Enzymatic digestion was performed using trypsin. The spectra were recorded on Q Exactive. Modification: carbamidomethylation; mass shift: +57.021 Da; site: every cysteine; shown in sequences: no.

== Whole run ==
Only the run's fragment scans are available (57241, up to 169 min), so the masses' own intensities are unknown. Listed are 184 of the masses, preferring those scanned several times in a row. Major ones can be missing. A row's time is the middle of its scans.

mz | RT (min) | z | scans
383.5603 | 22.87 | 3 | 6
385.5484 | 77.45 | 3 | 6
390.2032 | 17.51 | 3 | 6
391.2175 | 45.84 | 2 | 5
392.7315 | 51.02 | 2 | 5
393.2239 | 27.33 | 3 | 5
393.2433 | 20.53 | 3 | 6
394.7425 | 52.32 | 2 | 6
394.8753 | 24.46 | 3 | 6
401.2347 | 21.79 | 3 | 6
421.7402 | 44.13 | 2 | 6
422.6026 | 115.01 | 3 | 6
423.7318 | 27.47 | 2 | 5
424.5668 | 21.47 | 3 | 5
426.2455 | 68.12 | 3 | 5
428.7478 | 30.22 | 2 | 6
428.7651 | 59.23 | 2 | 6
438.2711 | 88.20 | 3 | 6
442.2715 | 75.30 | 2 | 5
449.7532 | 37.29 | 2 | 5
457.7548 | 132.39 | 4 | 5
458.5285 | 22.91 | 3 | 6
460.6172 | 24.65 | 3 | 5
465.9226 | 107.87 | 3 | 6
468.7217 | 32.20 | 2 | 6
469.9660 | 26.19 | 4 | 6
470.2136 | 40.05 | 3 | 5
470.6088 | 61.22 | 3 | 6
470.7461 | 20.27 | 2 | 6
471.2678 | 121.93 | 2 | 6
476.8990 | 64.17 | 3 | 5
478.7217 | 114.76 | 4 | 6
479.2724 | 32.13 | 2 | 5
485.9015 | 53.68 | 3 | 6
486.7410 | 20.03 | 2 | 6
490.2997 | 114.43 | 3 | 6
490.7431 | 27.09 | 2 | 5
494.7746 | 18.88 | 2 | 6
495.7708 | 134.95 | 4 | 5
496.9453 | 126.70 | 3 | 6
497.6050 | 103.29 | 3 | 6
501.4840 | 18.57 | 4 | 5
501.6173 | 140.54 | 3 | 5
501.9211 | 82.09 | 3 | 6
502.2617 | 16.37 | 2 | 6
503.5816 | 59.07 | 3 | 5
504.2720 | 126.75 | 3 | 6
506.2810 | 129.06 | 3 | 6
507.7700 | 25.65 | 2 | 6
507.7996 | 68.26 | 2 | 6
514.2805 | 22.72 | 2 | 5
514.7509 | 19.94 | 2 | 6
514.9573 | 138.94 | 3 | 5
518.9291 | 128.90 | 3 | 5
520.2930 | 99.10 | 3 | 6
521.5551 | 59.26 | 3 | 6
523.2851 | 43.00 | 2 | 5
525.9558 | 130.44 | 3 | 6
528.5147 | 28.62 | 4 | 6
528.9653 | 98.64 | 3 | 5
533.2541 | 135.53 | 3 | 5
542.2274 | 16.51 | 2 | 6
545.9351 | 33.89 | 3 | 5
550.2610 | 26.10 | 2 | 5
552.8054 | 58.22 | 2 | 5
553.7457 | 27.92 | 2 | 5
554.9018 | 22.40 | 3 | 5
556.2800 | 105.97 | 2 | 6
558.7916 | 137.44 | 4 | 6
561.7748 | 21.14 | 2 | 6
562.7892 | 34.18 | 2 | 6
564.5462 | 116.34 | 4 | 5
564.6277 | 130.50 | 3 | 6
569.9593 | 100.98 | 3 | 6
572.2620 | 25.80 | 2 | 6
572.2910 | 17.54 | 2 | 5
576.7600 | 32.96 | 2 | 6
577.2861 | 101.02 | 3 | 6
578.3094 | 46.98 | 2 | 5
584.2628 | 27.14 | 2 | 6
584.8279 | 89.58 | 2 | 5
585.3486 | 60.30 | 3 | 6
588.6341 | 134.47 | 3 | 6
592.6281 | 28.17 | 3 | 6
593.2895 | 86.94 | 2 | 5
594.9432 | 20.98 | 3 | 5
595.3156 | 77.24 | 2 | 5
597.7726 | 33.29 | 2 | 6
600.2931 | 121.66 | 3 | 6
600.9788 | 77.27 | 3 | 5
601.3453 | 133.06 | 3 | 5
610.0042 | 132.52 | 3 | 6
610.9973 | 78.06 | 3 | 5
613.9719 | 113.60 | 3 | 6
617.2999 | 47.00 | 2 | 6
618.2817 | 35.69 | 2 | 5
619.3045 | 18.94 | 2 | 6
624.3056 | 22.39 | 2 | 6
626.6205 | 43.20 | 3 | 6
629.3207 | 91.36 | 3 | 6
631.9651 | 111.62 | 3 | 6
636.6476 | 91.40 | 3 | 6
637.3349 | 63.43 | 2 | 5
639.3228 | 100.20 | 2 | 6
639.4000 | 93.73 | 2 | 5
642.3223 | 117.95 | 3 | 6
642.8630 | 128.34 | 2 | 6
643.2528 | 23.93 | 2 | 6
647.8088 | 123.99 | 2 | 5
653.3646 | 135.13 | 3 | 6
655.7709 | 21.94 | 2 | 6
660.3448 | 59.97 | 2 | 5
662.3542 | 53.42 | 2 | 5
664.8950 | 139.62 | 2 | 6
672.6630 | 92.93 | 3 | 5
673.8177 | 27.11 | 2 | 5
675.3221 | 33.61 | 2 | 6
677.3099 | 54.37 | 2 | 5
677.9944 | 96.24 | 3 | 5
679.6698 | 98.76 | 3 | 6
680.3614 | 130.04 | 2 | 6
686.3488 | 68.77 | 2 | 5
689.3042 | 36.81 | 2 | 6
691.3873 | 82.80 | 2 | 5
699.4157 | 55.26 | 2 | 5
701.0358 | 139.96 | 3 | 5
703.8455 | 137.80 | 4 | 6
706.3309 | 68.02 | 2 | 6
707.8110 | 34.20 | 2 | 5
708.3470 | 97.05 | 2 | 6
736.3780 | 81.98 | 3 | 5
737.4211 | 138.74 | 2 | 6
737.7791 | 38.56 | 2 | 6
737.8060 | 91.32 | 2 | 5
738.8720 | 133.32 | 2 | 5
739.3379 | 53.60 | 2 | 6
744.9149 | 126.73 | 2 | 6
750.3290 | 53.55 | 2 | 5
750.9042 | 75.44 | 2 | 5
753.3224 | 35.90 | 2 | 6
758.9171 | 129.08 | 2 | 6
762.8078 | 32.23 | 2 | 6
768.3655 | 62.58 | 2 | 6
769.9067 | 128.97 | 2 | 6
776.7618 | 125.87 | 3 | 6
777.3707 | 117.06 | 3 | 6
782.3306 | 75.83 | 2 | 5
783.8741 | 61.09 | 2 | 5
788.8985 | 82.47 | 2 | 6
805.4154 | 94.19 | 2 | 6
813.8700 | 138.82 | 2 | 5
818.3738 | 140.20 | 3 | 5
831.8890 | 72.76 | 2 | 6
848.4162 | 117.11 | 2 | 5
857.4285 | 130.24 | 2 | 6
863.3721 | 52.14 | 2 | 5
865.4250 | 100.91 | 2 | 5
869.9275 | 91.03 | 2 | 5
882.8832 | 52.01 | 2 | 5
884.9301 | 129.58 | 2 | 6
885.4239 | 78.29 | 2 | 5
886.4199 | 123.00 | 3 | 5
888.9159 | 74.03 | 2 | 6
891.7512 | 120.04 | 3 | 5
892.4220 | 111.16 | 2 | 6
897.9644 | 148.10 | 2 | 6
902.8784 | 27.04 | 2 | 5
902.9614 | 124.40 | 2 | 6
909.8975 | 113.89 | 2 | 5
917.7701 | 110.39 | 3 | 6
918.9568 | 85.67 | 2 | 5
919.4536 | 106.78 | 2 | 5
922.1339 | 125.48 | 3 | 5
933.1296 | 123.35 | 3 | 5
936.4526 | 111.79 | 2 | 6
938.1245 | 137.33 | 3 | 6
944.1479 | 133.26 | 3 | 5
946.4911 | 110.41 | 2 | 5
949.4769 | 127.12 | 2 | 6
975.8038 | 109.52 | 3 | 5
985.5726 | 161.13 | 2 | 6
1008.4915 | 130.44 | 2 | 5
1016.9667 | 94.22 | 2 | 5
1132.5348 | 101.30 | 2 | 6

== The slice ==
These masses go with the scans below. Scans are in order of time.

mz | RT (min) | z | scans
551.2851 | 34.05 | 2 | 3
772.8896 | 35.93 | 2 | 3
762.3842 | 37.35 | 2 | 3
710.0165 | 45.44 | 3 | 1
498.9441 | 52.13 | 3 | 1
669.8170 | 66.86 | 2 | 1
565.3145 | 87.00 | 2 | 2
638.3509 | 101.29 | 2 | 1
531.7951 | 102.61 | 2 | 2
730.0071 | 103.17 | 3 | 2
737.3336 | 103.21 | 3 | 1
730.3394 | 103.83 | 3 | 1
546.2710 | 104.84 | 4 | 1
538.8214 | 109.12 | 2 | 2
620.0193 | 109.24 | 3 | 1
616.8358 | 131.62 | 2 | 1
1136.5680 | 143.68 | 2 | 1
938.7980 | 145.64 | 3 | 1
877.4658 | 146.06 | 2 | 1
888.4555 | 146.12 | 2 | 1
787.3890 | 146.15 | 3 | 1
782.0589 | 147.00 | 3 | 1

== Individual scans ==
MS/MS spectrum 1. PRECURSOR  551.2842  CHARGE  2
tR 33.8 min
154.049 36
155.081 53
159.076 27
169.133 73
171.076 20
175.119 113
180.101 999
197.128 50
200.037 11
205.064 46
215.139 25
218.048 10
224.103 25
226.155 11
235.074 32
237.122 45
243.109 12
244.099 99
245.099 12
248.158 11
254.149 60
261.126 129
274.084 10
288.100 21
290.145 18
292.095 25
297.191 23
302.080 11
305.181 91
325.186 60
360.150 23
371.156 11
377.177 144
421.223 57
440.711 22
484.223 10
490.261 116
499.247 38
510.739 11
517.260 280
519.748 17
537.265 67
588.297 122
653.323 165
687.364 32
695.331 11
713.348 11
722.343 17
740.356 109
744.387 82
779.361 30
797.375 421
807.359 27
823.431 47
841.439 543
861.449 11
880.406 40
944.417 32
Identified fragments: PG internal 155.081, GT internal 159.076, b2-CH4SO+ 197.128, y2+ 248.158, PGV internal 254.149, b2+ 261.126, y3+ 305.181, PGVA internal 325.186, PDGT internal 371.156, y9++ 421.223, y5-H2O+ 499.247, y5+ 517.260, PGVAPD internal 537.265, y6+ 588.297, y7+ 687.364, y8+ 744.387, y9-H2O+ 823.431, y9+ 841.439
Match: LM(+15.99)PGVAPDGTK
How sure: secure, 99%

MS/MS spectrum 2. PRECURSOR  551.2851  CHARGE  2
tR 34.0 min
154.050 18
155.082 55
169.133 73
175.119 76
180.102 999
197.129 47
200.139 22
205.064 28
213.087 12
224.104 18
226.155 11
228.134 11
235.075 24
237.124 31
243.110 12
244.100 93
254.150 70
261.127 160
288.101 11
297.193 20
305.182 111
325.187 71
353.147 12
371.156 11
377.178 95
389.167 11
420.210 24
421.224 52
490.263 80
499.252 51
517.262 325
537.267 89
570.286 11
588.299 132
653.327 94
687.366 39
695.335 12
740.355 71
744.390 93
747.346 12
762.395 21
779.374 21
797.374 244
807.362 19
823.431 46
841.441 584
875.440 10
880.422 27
The same precursor as scan 1 and at about the same time. Shared peaks include that scan's b2+, y3+, y5+, y6+, y7+, y8+, y9+ and y9++.
Identified fragments: PG internal 155.082, b2-CH4SO+ 197.129, PD internal 213.087, GVA internal 228.134, PGV internal 254.150, b2+ 261.127, y3+ 305.182, PGVA internal 325.187, PDGT internal 371.156, y4+ 420.210, y9++ 421.224, y5-H2O+ 499.252, y5+ 517.262, PGVAPD internal 537.267, y6-H2O+ 570.286, y6+ 588.299, y7+ 687.366, y8+ 744.390, b8-H2O+ 779.374, y9-H2O+ 823.431, y9+ 841.441
Match: LM(+15.99)PGVAPDGTK
How sure: secure, 99%

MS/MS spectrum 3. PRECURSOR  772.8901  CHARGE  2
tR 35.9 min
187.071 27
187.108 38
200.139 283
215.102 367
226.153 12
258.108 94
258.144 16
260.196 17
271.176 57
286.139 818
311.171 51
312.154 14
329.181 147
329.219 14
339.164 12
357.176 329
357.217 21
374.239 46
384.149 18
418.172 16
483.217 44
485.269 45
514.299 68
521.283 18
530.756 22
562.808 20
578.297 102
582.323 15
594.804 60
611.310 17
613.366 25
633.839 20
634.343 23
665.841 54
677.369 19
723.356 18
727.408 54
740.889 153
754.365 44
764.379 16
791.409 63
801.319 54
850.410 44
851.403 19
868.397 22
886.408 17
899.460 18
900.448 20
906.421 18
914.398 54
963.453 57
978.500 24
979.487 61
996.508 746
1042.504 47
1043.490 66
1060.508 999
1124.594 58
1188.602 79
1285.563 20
Identified fragments: DA internal 187.071, a2+ 187.108, AK internal 200.139, b2+ 215.102, KP internal 226.153, DAA internal 258.108, a3+ 258.144, y2+ 260.196, AAK internal 271.176, b3+ 286.139, b7-H2O++ 311.171, a4+ 329.181, b4-H2O+ 339.164, b4+ 357.176, y3+ 374.239, PGDN internal 384.149, NVGM(+15.99) internal 418.172, PGDNV internal 483.217, b5+ 485.269, y5-CH4SO+ 514.299, y10++ 530.756, y11-CH4SO++ 562.808, y5+ 578.297, b6+ 582.323, y11++ 594.804, y6-CH4SO+ 613.366, y13-CH4SO++ 633.839, y13-CH4SO++ isotope 634.343, y13++ 665.841, y6+ 677.369, y14++ 723.356, y7-CH4SO+ 727.408, prec-CH4SO++ 740.889, b8+ 754.365, prec-NH3++ 764.379, y7+ 791.409, b9-H2O+ 850.410, y9-CH4SO+ 899.460, y9+ 963.453, y10-CH4SO+ 996.508, y10-H2O+ 1042.504, y10-NH3+ 1043.490, y10+ 1060.508, y11+ 1188.602
Match: VDAAKPGDNVGM(+15.99)NIK
How sure: secure, 99%

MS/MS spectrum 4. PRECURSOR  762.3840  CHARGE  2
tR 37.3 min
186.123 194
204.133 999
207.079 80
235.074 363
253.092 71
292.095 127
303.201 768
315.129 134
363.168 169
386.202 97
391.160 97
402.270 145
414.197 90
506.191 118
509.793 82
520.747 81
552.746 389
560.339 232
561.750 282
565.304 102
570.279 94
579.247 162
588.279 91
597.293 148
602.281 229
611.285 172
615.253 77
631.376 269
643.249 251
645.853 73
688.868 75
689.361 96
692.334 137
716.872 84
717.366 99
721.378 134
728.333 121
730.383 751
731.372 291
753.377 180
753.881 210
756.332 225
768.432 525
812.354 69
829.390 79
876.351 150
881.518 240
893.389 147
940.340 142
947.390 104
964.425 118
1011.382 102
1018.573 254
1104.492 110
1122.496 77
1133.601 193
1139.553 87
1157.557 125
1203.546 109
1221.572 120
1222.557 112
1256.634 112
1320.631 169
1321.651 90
Identified fragments: y2-H2O+ 186.123, y2+ 204.133, a2+ 207.079, b2+ 235.074, DH internal 253.092, b3+ 292.095, y3+ 303.201, a4+ 363.168, b4+ 391.160, y4+ 402.270, b5+ 506.191, y10++ 509.793, b11-H2O++ 552.746, y6+ 560.339, b11++ 561.750, b6-CH4SO+ 579.247, b12-H2O++ 602.281, b12++ 611.285, a6+ 615.253, y7+ 631.376, b6+ 643.249, y14++ 688.868, b7-CH4SO+ 692.334, a7+ 728.333, prec-CH4SO++ 730.383, prec-H2O++ 753.377, prec-H2O++ isotope 753.881, b7+ 756.332, y8+ 768.432, b8-CH4SO+ 829.390, y9+ 881.518, b8+ 893.389, b9+ 964.425, y10+ 1018.573, b11-H2O+ 1104.492, b11+ 1122.496, y11+ 1133.601, b12-H2O+ 1203.546, b12+ 1221.572, b13-CH4SO+ 1256.634, b13+ 1320.631
Match: M(+15.99)SGVDHIHAGTVVGK
How sure: secure, 99%

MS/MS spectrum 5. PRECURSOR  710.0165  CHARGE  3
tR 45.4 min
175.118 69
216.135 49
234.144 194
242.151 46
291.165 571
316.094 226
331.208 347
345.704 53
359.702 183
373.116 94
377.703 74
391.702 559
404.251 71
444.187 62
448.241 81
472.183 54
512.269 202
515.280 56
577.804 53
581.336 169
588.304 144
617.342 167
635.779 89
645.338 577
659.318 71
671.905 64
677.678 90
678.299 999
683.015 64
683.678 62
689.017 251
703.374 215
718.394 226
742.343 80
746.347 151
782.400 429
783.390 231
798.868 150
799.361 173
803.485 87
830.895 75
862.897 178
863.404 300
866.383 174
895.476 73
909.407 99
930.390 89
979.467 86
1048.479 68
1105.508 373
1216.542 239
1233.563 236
Identified fragments: nothing assigned
Match: no peptide assigned

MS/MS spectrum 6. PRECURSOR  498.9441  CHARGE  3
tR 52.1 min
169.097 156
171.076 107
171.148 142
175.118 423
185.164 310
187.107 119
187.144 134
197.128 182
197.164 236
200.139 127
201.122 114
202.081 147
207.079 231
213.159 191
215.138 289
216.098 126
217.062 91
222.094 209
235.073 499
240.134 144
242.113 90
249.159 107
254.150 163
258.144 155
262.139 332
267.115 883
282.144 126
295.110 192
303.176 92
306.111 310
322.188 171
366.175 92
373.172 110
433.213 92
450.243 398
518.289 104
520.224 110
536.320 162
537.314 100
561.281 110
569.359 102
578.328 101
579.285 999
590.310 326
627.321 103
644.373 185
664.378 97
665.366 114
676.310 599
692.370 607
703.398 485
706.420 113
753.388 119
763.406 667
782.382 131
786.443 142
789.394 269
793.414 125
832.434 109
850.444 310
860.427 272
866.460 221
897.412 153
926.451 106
Identified fragments: y2+ 262.139, y3-H2O+ 373.172, y4+ 520.224, b5+ 569.359, y11++ 627.321, y6+ 676.310, b6+ 706.420, y7+ 789.394, y8+ 926.451
Match: KIVVEHLGVEEDK
How sure: probable, 90%

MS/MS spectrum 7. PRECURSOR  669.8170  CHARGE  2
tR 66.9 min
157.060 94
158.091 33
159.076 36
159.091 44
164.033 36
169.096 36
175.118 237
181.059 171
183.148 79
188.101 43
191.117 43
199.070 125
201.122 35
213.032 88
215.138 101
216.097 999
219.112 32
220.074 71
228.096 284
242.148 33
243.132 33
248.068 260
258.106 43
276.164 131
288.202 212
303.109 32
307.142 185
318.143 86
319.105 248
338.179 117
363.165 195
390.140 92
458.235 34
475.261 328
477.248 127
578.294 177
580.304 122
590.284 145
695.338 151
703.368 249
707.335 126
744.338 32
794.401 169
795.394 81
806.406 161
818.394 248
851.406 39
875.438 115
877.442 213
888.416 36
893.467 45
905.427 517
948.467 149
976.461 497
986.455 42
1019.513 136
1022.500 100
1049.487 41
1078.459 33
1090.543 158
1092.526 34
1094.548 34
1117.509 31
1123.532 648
Identified fragments: y1-NH3+ 158.091, AS internal 159.076, y1+ 175.118, a2+ 188.101, FA-CO internal 191.117, b2-NH3+ 199.070, b2+ 216.097, FA internal 219.112, y2+ 276.164, b3+ 363.165, y4-NH3+ 458.235, y4+ 475.261, y5+ 590.284, y6+ 703.368, y7+ 818.394, y8+ 905.427, y9+ 976.461, y10+ 1123.532
Match: SQFASDLDQATR
How sure: secure, 99%

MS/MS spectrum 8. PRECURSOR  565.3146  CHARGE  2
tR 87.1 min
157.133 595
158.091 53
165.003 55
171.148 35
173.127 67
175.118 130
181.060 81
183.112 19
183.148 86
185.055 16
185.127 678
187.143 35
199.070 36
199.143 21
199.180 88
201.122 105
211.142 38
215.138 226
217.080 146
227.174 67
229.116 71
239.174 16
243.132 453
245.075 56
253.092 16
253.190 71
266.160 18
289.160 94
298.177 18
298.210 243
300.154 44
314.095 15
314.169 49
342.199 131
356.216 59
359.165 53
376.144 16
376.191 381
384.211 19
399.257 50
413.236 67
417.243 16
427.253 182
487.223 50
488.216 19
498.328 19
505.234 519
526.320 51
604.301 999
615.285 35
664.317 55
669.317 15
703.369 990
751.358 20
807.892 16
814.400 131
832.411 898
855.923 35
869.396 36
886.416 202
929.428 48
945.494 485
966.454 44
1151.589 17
Identified fragments: a2+ 157.133, y1-NH3+ 158.091, VV-CO internal 171.148, y1+ 175.118, b2+ 185.127, ES-H2O internal 199.070, VV internal 199.143, LL-CO internal 199.180, EV-CO internal 201.122, LE-CO internal 215.138, ES internal 217.080, LL internal 227.174, EV internal 229.116, LE internal 243.132, y3+ 289.160, b3+ 298.210, LEV internal 342.199, LLE internal 356.216, y4-NH3+ 359.165, y4+ 376.191, a4+ 399.257, b4+ 427.253, y5-H2O+ 487.223, a5+ 498.328, y5+ 505.234, b5+ 526.320, y6+ 604.301, y7+ 703.369, y8-H2O+ 814.400, y8+ 832.411, y9+ 945.494
Match: ALLEVVESGGR
How sure: secure, 99%

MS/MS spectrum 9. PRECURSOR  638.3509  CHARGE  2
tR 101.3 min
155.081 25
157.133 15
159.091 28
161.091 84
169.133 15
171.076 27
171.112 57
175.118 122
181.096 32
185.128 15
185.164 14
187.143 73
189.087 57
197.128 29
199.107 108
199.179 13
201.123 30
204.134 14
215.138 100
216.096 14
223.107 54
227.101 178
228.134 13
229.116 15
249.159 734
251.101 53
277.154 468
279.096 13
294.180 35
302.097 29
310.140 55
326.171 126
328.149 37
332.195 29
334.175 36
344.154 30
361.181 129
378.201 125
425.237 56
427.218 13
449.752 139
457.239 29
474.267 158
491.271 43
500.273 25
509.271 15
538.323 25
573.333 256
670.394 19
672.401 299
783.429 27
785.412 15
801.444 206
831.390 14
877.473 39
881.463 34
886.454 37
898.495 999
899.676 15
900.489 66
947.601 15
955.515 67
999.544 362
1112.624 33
Identified fragments: IG internal 171.112, y1+ 175.118, TP-H2O internal 181.096, LT-CO internal 187.143, LT-H2O internal 197.128, TP internal 199.107, EV-CO internal 201.123, LT internal 215.138, PE internal 227.101, EV internal 229.116, a2+ 249.159, b2+ 277.154, TPE-H2O internal 310.140, PEV internal 326.171, TPE internal 328.149, y3-NH3+ 344.154, y3+ 361.181, b3+ 378.201, PEVV internal 425.237, TPEV internal 427.218, y8++ 449.752, b4-H2O+ 457.239, y4+ 474.267, y9-H2O++ 491.271, y9++ 500.273, PEVVI internal 538.323, y5+ 573.333, y6+ 672.401, y7-H2O+ 783.429, y7+ 801.444, y8-NH3+ 881.463, y8+ 898.495, y9+ 999.544, y10+ 1112.624
Match: YLTPEVVIGER
How sure: secure, 99%

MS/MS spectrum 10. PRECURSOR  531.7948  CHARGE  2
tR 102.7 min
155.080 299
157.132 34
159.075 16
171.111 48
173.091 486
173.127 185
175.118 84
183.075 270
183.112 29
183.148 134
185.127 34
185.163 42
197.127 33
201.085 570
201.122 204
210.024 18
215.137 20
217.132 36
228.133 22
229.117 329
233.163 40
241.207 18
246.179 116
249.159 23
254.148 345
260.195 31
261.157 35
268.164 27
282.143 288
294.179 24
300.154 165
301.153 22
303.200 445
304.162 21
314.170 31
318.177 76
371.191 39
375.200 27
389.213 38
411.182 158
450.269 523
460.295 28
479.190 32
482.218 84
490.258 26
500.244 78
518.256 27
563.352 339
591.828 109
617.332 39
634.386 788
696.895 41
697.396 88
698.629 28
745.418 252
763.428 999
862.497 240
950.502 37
Identified fragments: AL-CO internal 157.132, AV internal 171.111, a2+ 173.091, b2-H2O+ 183.075, AL internal 185.127, b2+ 201.085, VE-CO internal 201.122, VE internal 229.117, LF-CO internal 233.163, y2+ 246.179, LF internal 261.157, b3-H2O+ 282.143, b3+ 300.154, y3+ 303.200, FGV internal 304.162, EAL internal 314.170, LFG internal 318.177, AVEA internal 371.191, ALFG internal 389.213, b4-H2O+ 411.182, y4+ 450.269, b5-H2O+ 482.218, y5+ 563.352, y6+ 634.386, y7-H2O+ 745.418, y7+ 763.428, y8+ 862.497
Match: EAVEALFGVK
How sure: secure, 99%

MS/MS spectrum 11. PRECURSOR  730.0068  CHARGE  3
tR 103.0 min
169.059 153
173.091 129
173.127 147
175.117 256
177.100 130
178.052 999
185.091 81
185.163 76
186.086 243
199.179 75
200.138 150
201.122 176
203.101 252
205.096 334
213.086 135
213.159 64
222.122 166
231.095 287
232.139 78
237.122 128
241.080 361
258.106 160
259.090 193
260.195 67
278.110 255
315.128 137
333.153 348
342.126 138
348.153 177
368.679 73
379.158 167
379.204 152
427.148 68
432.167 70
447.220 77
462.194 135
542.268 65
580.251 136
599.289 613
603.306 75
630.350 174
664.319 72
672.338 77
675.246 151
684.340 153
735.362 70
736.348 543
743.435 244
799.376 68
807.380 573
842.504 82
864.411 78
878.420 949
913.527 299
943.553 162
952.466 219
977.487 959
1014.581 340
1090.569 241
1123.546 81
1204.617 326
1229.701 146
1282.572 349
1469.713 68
Identified fragments: y1+ 175.117, a2+ 177.100, IV-CO internal 185.163, GQ internal 186.086, ET-CO internal 203.101, b2+ 205.096, ET-H2O internal 213.086, IV internal 213.159, ET internal 231.095, y2+ 232.139, EE-H2O internal 241.080, QE internal 258.106, EE internal 259.090, YN internal 278.110, GQE internal 315.128, b3+ 333.153, y6++ 368.679, TYN internal 379.158, y3+ 379.204, b4+ 462.194, y4+ 542.268, y5+ 599.289, y12++ 684.340, y6+ 736.348, y7+ 807.380, y8+ 878.420, y9+ 977.487, y10+ 1090.569, y11+ 1204.617
Match: FGQEEETYNIVAAHGYFGR
How sure: secure, 99%

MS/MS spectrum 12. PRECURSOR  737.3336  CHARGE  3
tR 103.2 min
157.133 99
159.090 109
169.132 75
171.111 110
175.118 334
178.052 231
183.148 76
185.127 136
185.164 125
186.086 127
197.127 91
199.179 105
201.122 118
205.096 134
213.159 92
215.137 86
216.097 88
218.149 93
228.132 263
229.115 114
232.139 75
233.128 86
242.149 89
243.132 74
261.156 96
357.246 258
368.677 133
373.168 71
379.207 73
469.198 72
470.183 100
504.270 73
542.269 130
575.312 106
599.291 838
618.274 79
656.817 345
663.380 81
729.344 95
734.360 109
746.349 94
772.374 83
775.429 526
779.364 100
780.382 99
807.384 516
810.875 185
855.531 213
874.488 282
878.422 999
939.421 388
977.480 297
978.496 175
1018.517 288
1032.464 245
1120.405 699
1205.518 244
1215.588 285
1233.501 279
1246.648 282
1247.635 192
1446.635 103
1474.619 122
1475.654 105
Relative to scan 11, the neutral mass is about 21.98 Da heavier. Recurring here: scan 11's y2+, y3+, y4+, y5+, y6++, y7+, y8+ and y9+.
Identified fragments: VA internal 171.111, y1+ 175.118, IV-CO internal 185.164, GQ internal 186.086, b2+ 205.096, IV internal 213.159, NI internal 228.132, y2+ 232.139, VAA internal 242.149, y6++ 368.677, y3+ 379.207, y4+ 542.269, y5+ 599.291, y7+ 807.384, y8+ 878.422, y16++ 939.421, y9+ 977.480, b9+ 1120.405, b10+ 1233.501
Match: FGQEEETYNIVAAHGYFGR with a sodium ion in place of a proton (+21.982 Da); the site is not settled
How sure: probable, 90%

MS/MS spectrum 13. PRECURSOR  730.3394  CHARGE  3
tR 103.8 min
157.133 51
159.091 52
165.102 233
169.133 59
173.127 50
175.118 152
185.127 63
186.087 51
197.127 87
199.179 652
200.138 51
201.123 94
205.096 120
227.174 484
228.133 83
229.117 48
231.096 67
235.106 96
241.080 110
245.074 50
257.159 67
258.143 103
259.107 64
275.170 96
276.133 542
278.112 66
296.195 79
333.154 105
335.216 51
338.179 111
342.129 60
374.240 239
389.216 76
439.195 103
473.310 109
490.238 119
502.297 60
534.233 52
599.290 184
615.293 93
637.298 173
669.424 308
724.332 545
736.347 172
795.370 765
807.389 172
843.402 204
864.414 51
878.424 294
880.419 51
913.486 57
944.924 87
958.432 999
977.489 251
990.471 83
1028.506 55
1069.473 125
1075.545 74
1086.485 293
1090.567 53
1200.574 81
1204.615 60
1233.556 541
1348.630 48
Identified fragments: y1+ 175.118, b2+ 205.096, b3+ 333.154, y5+ 599.290, prec-NH3+++ 724.332, y6+ 736.347, y7+ 807.389, y8+ 878.424, y9+ 977.489, y10+ 1090.567, y11+ 1204.615
Match: FGQEEETYNIVAAHGYFGR selected as M+1
How sure: favoured, 80%

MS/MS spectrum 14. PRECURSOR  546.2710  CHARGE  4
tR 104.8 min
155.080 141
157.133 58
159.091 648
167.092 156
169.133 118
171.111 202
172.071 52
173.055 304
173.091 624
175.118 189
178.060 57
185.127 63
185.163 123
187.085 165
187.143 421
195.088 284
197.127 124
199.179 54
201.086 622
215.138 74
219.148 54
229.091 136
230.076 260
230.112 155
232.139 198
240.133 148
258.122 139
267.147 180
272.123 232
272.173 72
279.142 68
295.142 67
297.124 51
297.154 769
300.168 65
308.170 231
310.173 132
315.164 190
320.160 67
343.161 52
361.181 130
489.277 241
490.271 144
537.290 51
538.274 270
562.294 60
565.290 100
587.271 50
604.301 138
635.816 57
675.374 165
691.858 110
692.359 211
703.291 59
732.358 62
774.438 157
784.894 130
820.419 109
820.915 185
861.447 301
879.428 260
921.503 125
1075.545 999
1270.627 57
Identified fragments: immonium W 159.091, b2+ 173.055, y1+ 175.118, b3+ 230.076, y2+ 232.139, AEA internal 272.123, LGH internal 308.170, a4+ 315.164, b4+ 343.161, y3+ 361.181, y4+ 489.277, y9++ 538.274, y5-NH3+ 587.271, y5+ 604.301, y12++ 691.858, y6+ 732.358, y13++ 784.894, y14++ 820.419, y14++ isotope 820.915, y7+ 879.428, y9+ 1075.545
Match: GDGIAEAWLGHPVFQDKEGR
How sure: secure, 99%

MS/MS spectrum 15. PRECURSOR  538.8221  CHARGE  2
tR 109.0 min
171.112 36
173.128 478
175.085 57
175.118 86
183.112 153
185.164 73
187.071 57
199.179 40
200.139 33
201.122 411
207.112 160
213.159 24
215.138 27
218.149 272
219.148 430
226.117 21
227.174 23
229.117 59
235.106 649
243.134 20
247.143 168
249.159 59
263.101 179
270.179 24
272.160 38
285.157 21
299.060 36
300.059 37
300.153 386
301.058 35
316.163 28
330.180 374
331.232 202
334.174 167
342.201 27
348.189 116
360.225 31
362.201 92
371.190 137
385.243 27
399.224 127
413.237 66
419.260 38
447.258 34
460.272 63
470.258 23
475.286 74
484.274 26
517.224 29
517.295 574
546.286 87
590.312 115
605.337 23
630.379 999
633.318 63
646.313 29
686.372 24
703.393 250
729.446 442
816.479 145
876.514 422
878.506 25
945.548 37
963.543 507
Identified fragments: IG internal 171.112, a2+ 173.128, b2-H2O+ 183.112, VI-CO internal 185.164, GE internal 187.071, y2-H2O+ 200.139, b2+ 201.122, SF-CO internal 207.112, VI internal 213.159, EI-CO internal 215.138, y2+ 218.149, FV-CO internal 219.148, SF internal 235.106, EI internal 243.134, FV internal 247.143, VIG internal 270.179, IGE internal 300.153, SFV-H2O internal 316.163, b3-H2O+ 330.180, y3+ 331.232, SFV internal 334.174, b3+ 348.189, FVI internal 360.225, GEIA internal 371.190, VIGE internal 399.224, IGEI internal 413.237, a4+ 419.260, b4+ 447.258, y4+ 460.272, y5+ 517.295, y6+ 630.379, y7+ 729.446, y8+ 876.514, y9+ 963.543
Match: ISFVIGEIAK
How sure: secure, 99%

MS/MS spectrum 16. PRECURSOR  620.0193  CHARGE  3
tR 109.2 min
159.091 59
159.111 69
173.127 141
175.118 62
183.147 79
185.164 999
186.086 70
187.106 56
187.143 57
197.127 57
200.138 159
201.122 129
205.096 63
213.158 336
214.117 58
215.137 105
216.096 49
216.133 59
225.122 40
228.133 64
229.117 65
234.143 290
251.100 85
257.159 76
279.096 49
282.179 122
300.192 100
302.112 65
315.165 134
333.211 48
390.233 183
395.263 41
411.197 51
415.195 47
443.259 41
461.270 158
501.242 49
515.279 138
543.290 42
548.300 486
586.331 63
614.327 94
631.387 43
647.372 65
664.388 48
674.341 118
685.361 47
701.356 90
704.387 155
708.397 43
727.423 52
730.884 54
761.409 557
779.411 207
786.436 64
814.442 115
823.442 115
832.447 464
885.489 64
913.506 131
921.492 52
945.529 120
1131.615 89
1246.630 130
Identified fragments: nothing assigned
Match: unknown

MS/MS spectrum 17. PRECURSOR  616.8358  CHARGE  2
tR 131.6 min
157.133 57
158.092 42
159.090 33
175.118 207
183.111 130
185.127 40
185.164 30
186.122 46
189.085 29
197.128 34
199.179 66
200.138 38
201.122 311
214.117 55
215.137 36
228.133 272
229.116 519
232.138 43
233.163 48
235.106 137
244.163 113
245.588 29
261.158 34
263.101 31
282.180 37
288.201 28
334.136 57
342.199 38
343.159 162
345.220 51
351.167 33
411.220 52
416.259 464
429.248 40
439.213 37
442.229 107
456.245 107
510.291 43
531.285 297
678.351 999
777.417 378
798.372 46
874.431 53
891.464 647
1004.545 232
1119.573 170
Identified fragments: AL-CO internal 157.133, y1-NH3+ 158.092, y1+ 175.118, AL internal 185.127, NV-CO internal 186.122, IN-CO internal 200.138, a2+ 201.122, NV internal 214.117, IN internal 228.133, b2+ 229.116, y2+ 232.138, FD-CO internal 235.106, FD internal 263.101, FDA internal 334.136, b3+ 342.199, DIN internal 343.159, y3+ 345.220, y4+ 416.259, b4-NH3+ 439.213, DINV internal 442.229, b4+ 456.245, y5+ 531.285, y6+ 678.351, y7+ 777.417, y8-NH3+ 874.431, y8+ 891.464, y9+ 1004.545, y10+ 1119.573
Match: IDINVFDALGR
How sure: secure, 99%

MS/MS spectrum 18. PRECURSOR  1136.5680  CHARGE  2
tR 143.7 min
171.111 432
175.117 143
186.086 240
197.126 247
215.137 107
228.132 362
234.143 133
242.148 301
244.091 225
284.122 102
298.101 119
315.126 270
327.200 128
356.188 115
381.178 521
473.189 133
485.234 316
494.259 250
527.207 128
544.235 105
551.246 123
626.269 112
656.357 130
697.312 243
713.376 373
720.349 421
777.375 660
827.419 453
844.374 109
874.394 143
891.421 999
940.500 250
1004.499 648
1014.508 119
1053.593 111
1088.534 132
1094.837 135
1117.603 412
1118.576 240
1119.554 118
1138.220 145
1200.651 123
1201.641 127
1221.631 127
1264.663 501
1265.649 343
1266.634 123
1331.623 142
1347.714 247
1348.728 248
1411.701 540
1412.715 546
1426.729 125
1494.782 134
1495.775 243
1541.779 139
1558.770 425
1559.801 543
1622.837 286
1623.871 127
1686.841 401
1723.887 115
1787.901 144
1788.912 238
Identified fragments: b2+ 171.111, AN internal 186.086, IN internal 228.132, y2+ 234.143, b3+ 242.148, NE internal 244.091, GPE internal 284.122, ANE internal 315.126, b4+ 356.188, y3+ 381.178, b5+ 485.234, y4+ 494.259, b7-NH3+ 626.269, y6-CH4SO+ 656.357, b8-NH3+ 697.312, y7-CH4SO+ 713.376, y6+ 720.349, y7+ 777.375, y8-CH4SO+ 827.419, b9-NH3+ 844.374, y8-NH3+ 874.394, y8+ 891.421, y9-CH4SO+ 940.500, y9+ 1004.499, y10+ 1117.603, y11-CH4SO+ 1200.651, y11+ 1264.663, y12-CH4SO+ 1347.714, y12-CH4SO+ isotope 1348.728, y12+ 1411.701, y12+ isotope 1412.715, y13-CH4SO+ 1494.782, b14+ 1495.775, y13-NH3+ 1541.779, y13+ 1558.770, y15-CH4SO+ 1622.837, y15+ 1686.841, y16-CH4SO+ 1723.887, y16+ 1787.901, y16+ isotope 1788.912
Match: AVANETGAFFFLINGPEIM(+15.99)SK
How sure: secure, 99%

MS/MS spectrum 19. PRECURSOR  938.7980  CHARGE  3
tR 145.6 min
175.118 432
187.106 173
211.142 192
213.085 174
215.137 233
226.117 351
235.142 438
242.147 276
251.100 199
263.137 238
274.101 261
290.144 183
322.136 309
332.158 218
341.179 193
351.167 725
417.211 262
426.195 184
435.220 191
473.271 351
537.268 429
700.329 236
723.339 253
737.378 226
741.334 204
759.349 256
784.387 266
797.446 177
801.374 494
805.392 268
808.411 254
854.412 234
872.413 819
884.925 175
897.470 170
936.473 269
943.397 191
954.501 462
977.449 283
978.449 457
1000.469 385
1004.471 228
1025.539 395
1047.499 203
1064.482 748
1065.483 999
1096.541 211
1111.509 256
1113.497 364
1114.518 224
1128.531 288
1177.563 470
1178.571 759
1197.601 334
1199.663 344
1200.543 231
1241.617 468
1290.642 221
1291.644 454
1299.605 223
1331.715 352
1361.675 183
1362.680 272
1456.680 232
Identified fragments: b3+ 274.101, y3+ 351.167, b5-H2O+ 426.195, y5-CH4SO+ 473.271, y5+ 537.268, y6+ 700.329, y7-CH4SO+ 737.378, b8-H2O+ 741.334, b8+ 759.349, y7+ 801.374, y8-CH4SO+ 808.411, b9-H2O+ 854.412, y8+ 872.413, y9-CH4SO+ 936.473, y9+ 1000.469, y10-NH3+ 1111.509, b12-H2O+ 1113.497, y10+ 1128.531, y22-NH3++ 1177.563, y11+ 1241.617, y25-H2O++ 1290.642, b15-H2O+ 1456.680
Match: ESGLGESVISDGLETVLQQATYSVGM(+15.99)K
How sure: probable, 90%

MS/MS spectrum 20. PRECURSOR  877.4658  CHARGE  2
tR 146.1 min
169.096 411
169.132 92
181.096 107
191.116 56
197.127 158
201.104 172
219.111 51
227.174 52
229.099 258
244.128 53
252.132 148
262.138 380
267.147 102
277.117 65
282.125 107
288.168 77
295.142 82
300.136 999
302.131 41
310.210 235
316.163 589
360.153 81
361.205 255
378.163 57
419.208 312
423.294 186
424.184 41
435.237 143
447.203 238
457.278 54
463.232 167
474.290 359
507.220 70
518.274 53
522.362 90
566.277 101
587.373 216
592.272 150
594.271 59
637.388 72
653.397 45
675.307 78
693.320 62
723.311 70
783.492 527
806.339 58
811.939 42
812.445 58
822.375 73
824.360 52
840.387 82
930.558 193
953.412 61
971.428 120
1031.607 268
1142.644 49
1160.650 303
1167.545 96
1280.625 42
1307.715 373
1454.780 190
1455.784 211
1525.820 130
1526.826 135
Identified fragments: PA internal 169.096, PV-CO internal 169.132, AF-CO internal 191.116, PV internal 197.127, a2+ 201.104, AF internal 219.111, IL internal 227.174, b2+ 229.099, y2-H2O+ 244.128, y2+ 262.138, FF-CO internal 267.147, FE internal 277.117, b3-H2O+ 282.125, FF internal 295.142, b3+ 300.136, PVI internal 310.210, PAF internal 316.163, FET-H2O internal 360.153, y3+ 361.205, FET internal 378.163, a4+ 419.208, PVIL internal 423.294, FFE internal 424.184, b4+ 447.203, FPVI internal 457.278, PAFF internal 463.232, y4+ 474.290, PVILV internal 522.362, a5+ 566.277, y5+ 587.373, PAFFE internal 592.272, b5+ 594.271, PVILVD internal 637.388, PAFFET internal 693.320, b6+ 723.311, y7+ 783.492, y14++ 811.939, y14++ isotope 812.445, b7+ 824.360, y8+ 930.558, b8-H2O+ 953.412, b8+ 971.428, y9+ 1031.607, y10-H2O+ 1142.644, y10+ 1160.650, b10+ 1167.545, b11+ 1280.625, y11+ 1307.715, y12+ 1454.780, y12+ isotope 1455.784, y13+ 1525.820, y13+ isotope 1526.826
Match: MPAFFETFPVILVDK
How sure: secure, 99%

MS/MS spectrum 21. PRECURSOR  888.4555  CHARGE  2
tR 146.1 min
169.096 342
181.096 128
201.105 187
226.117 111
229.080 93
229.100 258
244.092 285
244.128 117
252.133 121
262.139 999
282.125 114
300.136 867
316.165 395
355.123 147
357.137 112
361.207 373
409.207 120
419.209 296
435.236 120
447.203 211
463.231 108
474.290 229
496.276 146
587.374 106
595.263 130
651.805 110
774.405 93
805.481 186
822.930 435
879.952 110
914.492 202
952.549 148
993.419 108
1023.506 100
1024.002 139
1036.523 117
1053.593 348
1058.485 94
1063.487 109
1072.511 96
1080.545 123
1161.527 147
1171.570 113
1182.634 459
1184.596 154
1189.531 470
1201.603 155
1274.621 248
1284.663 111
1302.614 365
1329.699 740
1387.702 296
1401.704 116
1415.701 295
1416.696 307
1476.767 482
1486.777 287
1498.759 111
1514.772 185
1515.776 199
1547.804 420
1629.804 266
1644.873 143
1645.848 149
Identified fragments: nothing assigned
Match: no reliable match

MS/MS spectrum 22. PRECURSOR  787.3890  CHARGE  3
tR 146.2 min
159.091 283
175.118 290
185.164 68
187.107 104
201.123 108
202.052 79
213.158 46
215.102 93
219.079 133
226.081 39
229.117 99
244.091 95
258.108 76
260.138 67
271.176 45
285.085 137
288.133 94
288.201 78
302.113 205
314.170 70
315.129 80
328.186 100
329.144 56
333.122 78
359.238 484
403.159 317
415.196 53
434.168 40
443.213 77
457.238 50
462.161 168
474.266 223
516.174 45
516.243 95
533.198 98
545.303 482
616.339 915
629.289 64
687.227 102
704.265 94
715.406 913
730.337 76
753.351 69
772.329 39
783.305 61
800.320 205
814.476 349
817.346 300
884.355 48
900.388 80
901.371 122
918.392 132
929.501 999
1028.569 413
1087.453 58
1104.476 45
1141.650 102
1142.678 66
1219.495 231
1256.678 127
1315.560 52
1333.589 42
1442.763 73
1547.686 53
Identified fragments: nothing assigned
Match: unknown

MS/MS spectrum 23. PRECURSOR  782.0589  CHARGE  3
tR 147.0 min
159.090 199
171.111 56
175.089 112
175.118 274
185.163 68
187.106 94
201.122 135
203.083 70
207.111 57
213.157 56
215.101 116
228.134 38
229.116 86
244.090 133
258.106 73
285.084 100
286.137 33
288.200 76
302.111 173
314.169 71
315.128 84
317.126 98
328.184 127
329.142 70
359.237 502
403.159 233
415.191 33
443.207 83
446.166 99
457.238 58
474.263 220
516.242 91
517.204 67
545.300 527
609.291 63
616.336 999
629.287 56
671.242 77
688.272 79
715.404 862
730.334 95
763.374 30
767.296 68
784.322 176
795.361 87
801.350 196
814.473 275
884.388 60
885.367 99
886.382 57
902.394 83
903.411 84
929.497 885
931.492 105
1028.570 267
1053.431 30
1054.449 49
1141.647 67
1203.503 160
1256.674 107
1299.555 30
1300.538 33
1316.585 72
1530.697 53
Identified fragments: nothing assigned
Match: no reliable match

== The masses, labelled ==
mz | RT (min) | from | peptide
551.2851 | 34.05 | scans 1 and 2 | LM(+15.99)PGVAPDGTK
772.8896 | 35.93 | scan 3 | VDAAKPGDNVGM(+15.99)NIK
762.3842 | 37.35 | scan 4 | M(+15.99)SGVDHIHAGTVVGK
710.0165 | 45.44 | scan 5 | unknown
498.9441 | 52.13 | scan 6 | KIVVEHLGVEEDK
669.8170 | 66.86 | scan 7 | SQFASDLDQATR
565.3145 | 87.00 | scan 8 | ALLEVVESGGR
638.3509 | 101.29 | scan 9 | YLTPEVVIGER
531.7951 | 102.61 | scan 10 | EAVEALFGVK
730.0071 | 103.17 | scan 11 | FGQEEETYNIVAAHGYFGR
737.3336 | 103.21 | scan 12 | FGQEEETYNIVAAHGYFGR and a sodium ion in place of a proton (+21.982 Da), position not fixed by the fragments
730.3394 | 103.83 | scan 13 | FGQEEETYNIVAAHGYFGR selected as M+1 (uncertain)
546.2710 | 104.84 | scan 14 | GDGIAEAWLGHPVFQDKEGR
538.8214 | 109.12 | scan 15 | ISFVIGEIAK
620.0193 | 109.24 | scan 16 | unknown
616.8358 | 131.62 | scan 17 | IDINVFDALGR
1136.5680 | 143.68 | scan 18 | AVANETGAFFFLINGPEIM(+15.99)SK
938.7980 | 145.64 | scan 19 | ESGLGESVISDGLETVLQQATYSVGM(+15.99)K
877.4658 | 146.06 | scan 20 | MPAFFETFPVILVDK
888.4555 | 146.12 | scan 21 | unknown
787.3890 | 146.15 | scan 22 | unknown
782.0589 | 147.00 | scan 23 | unknown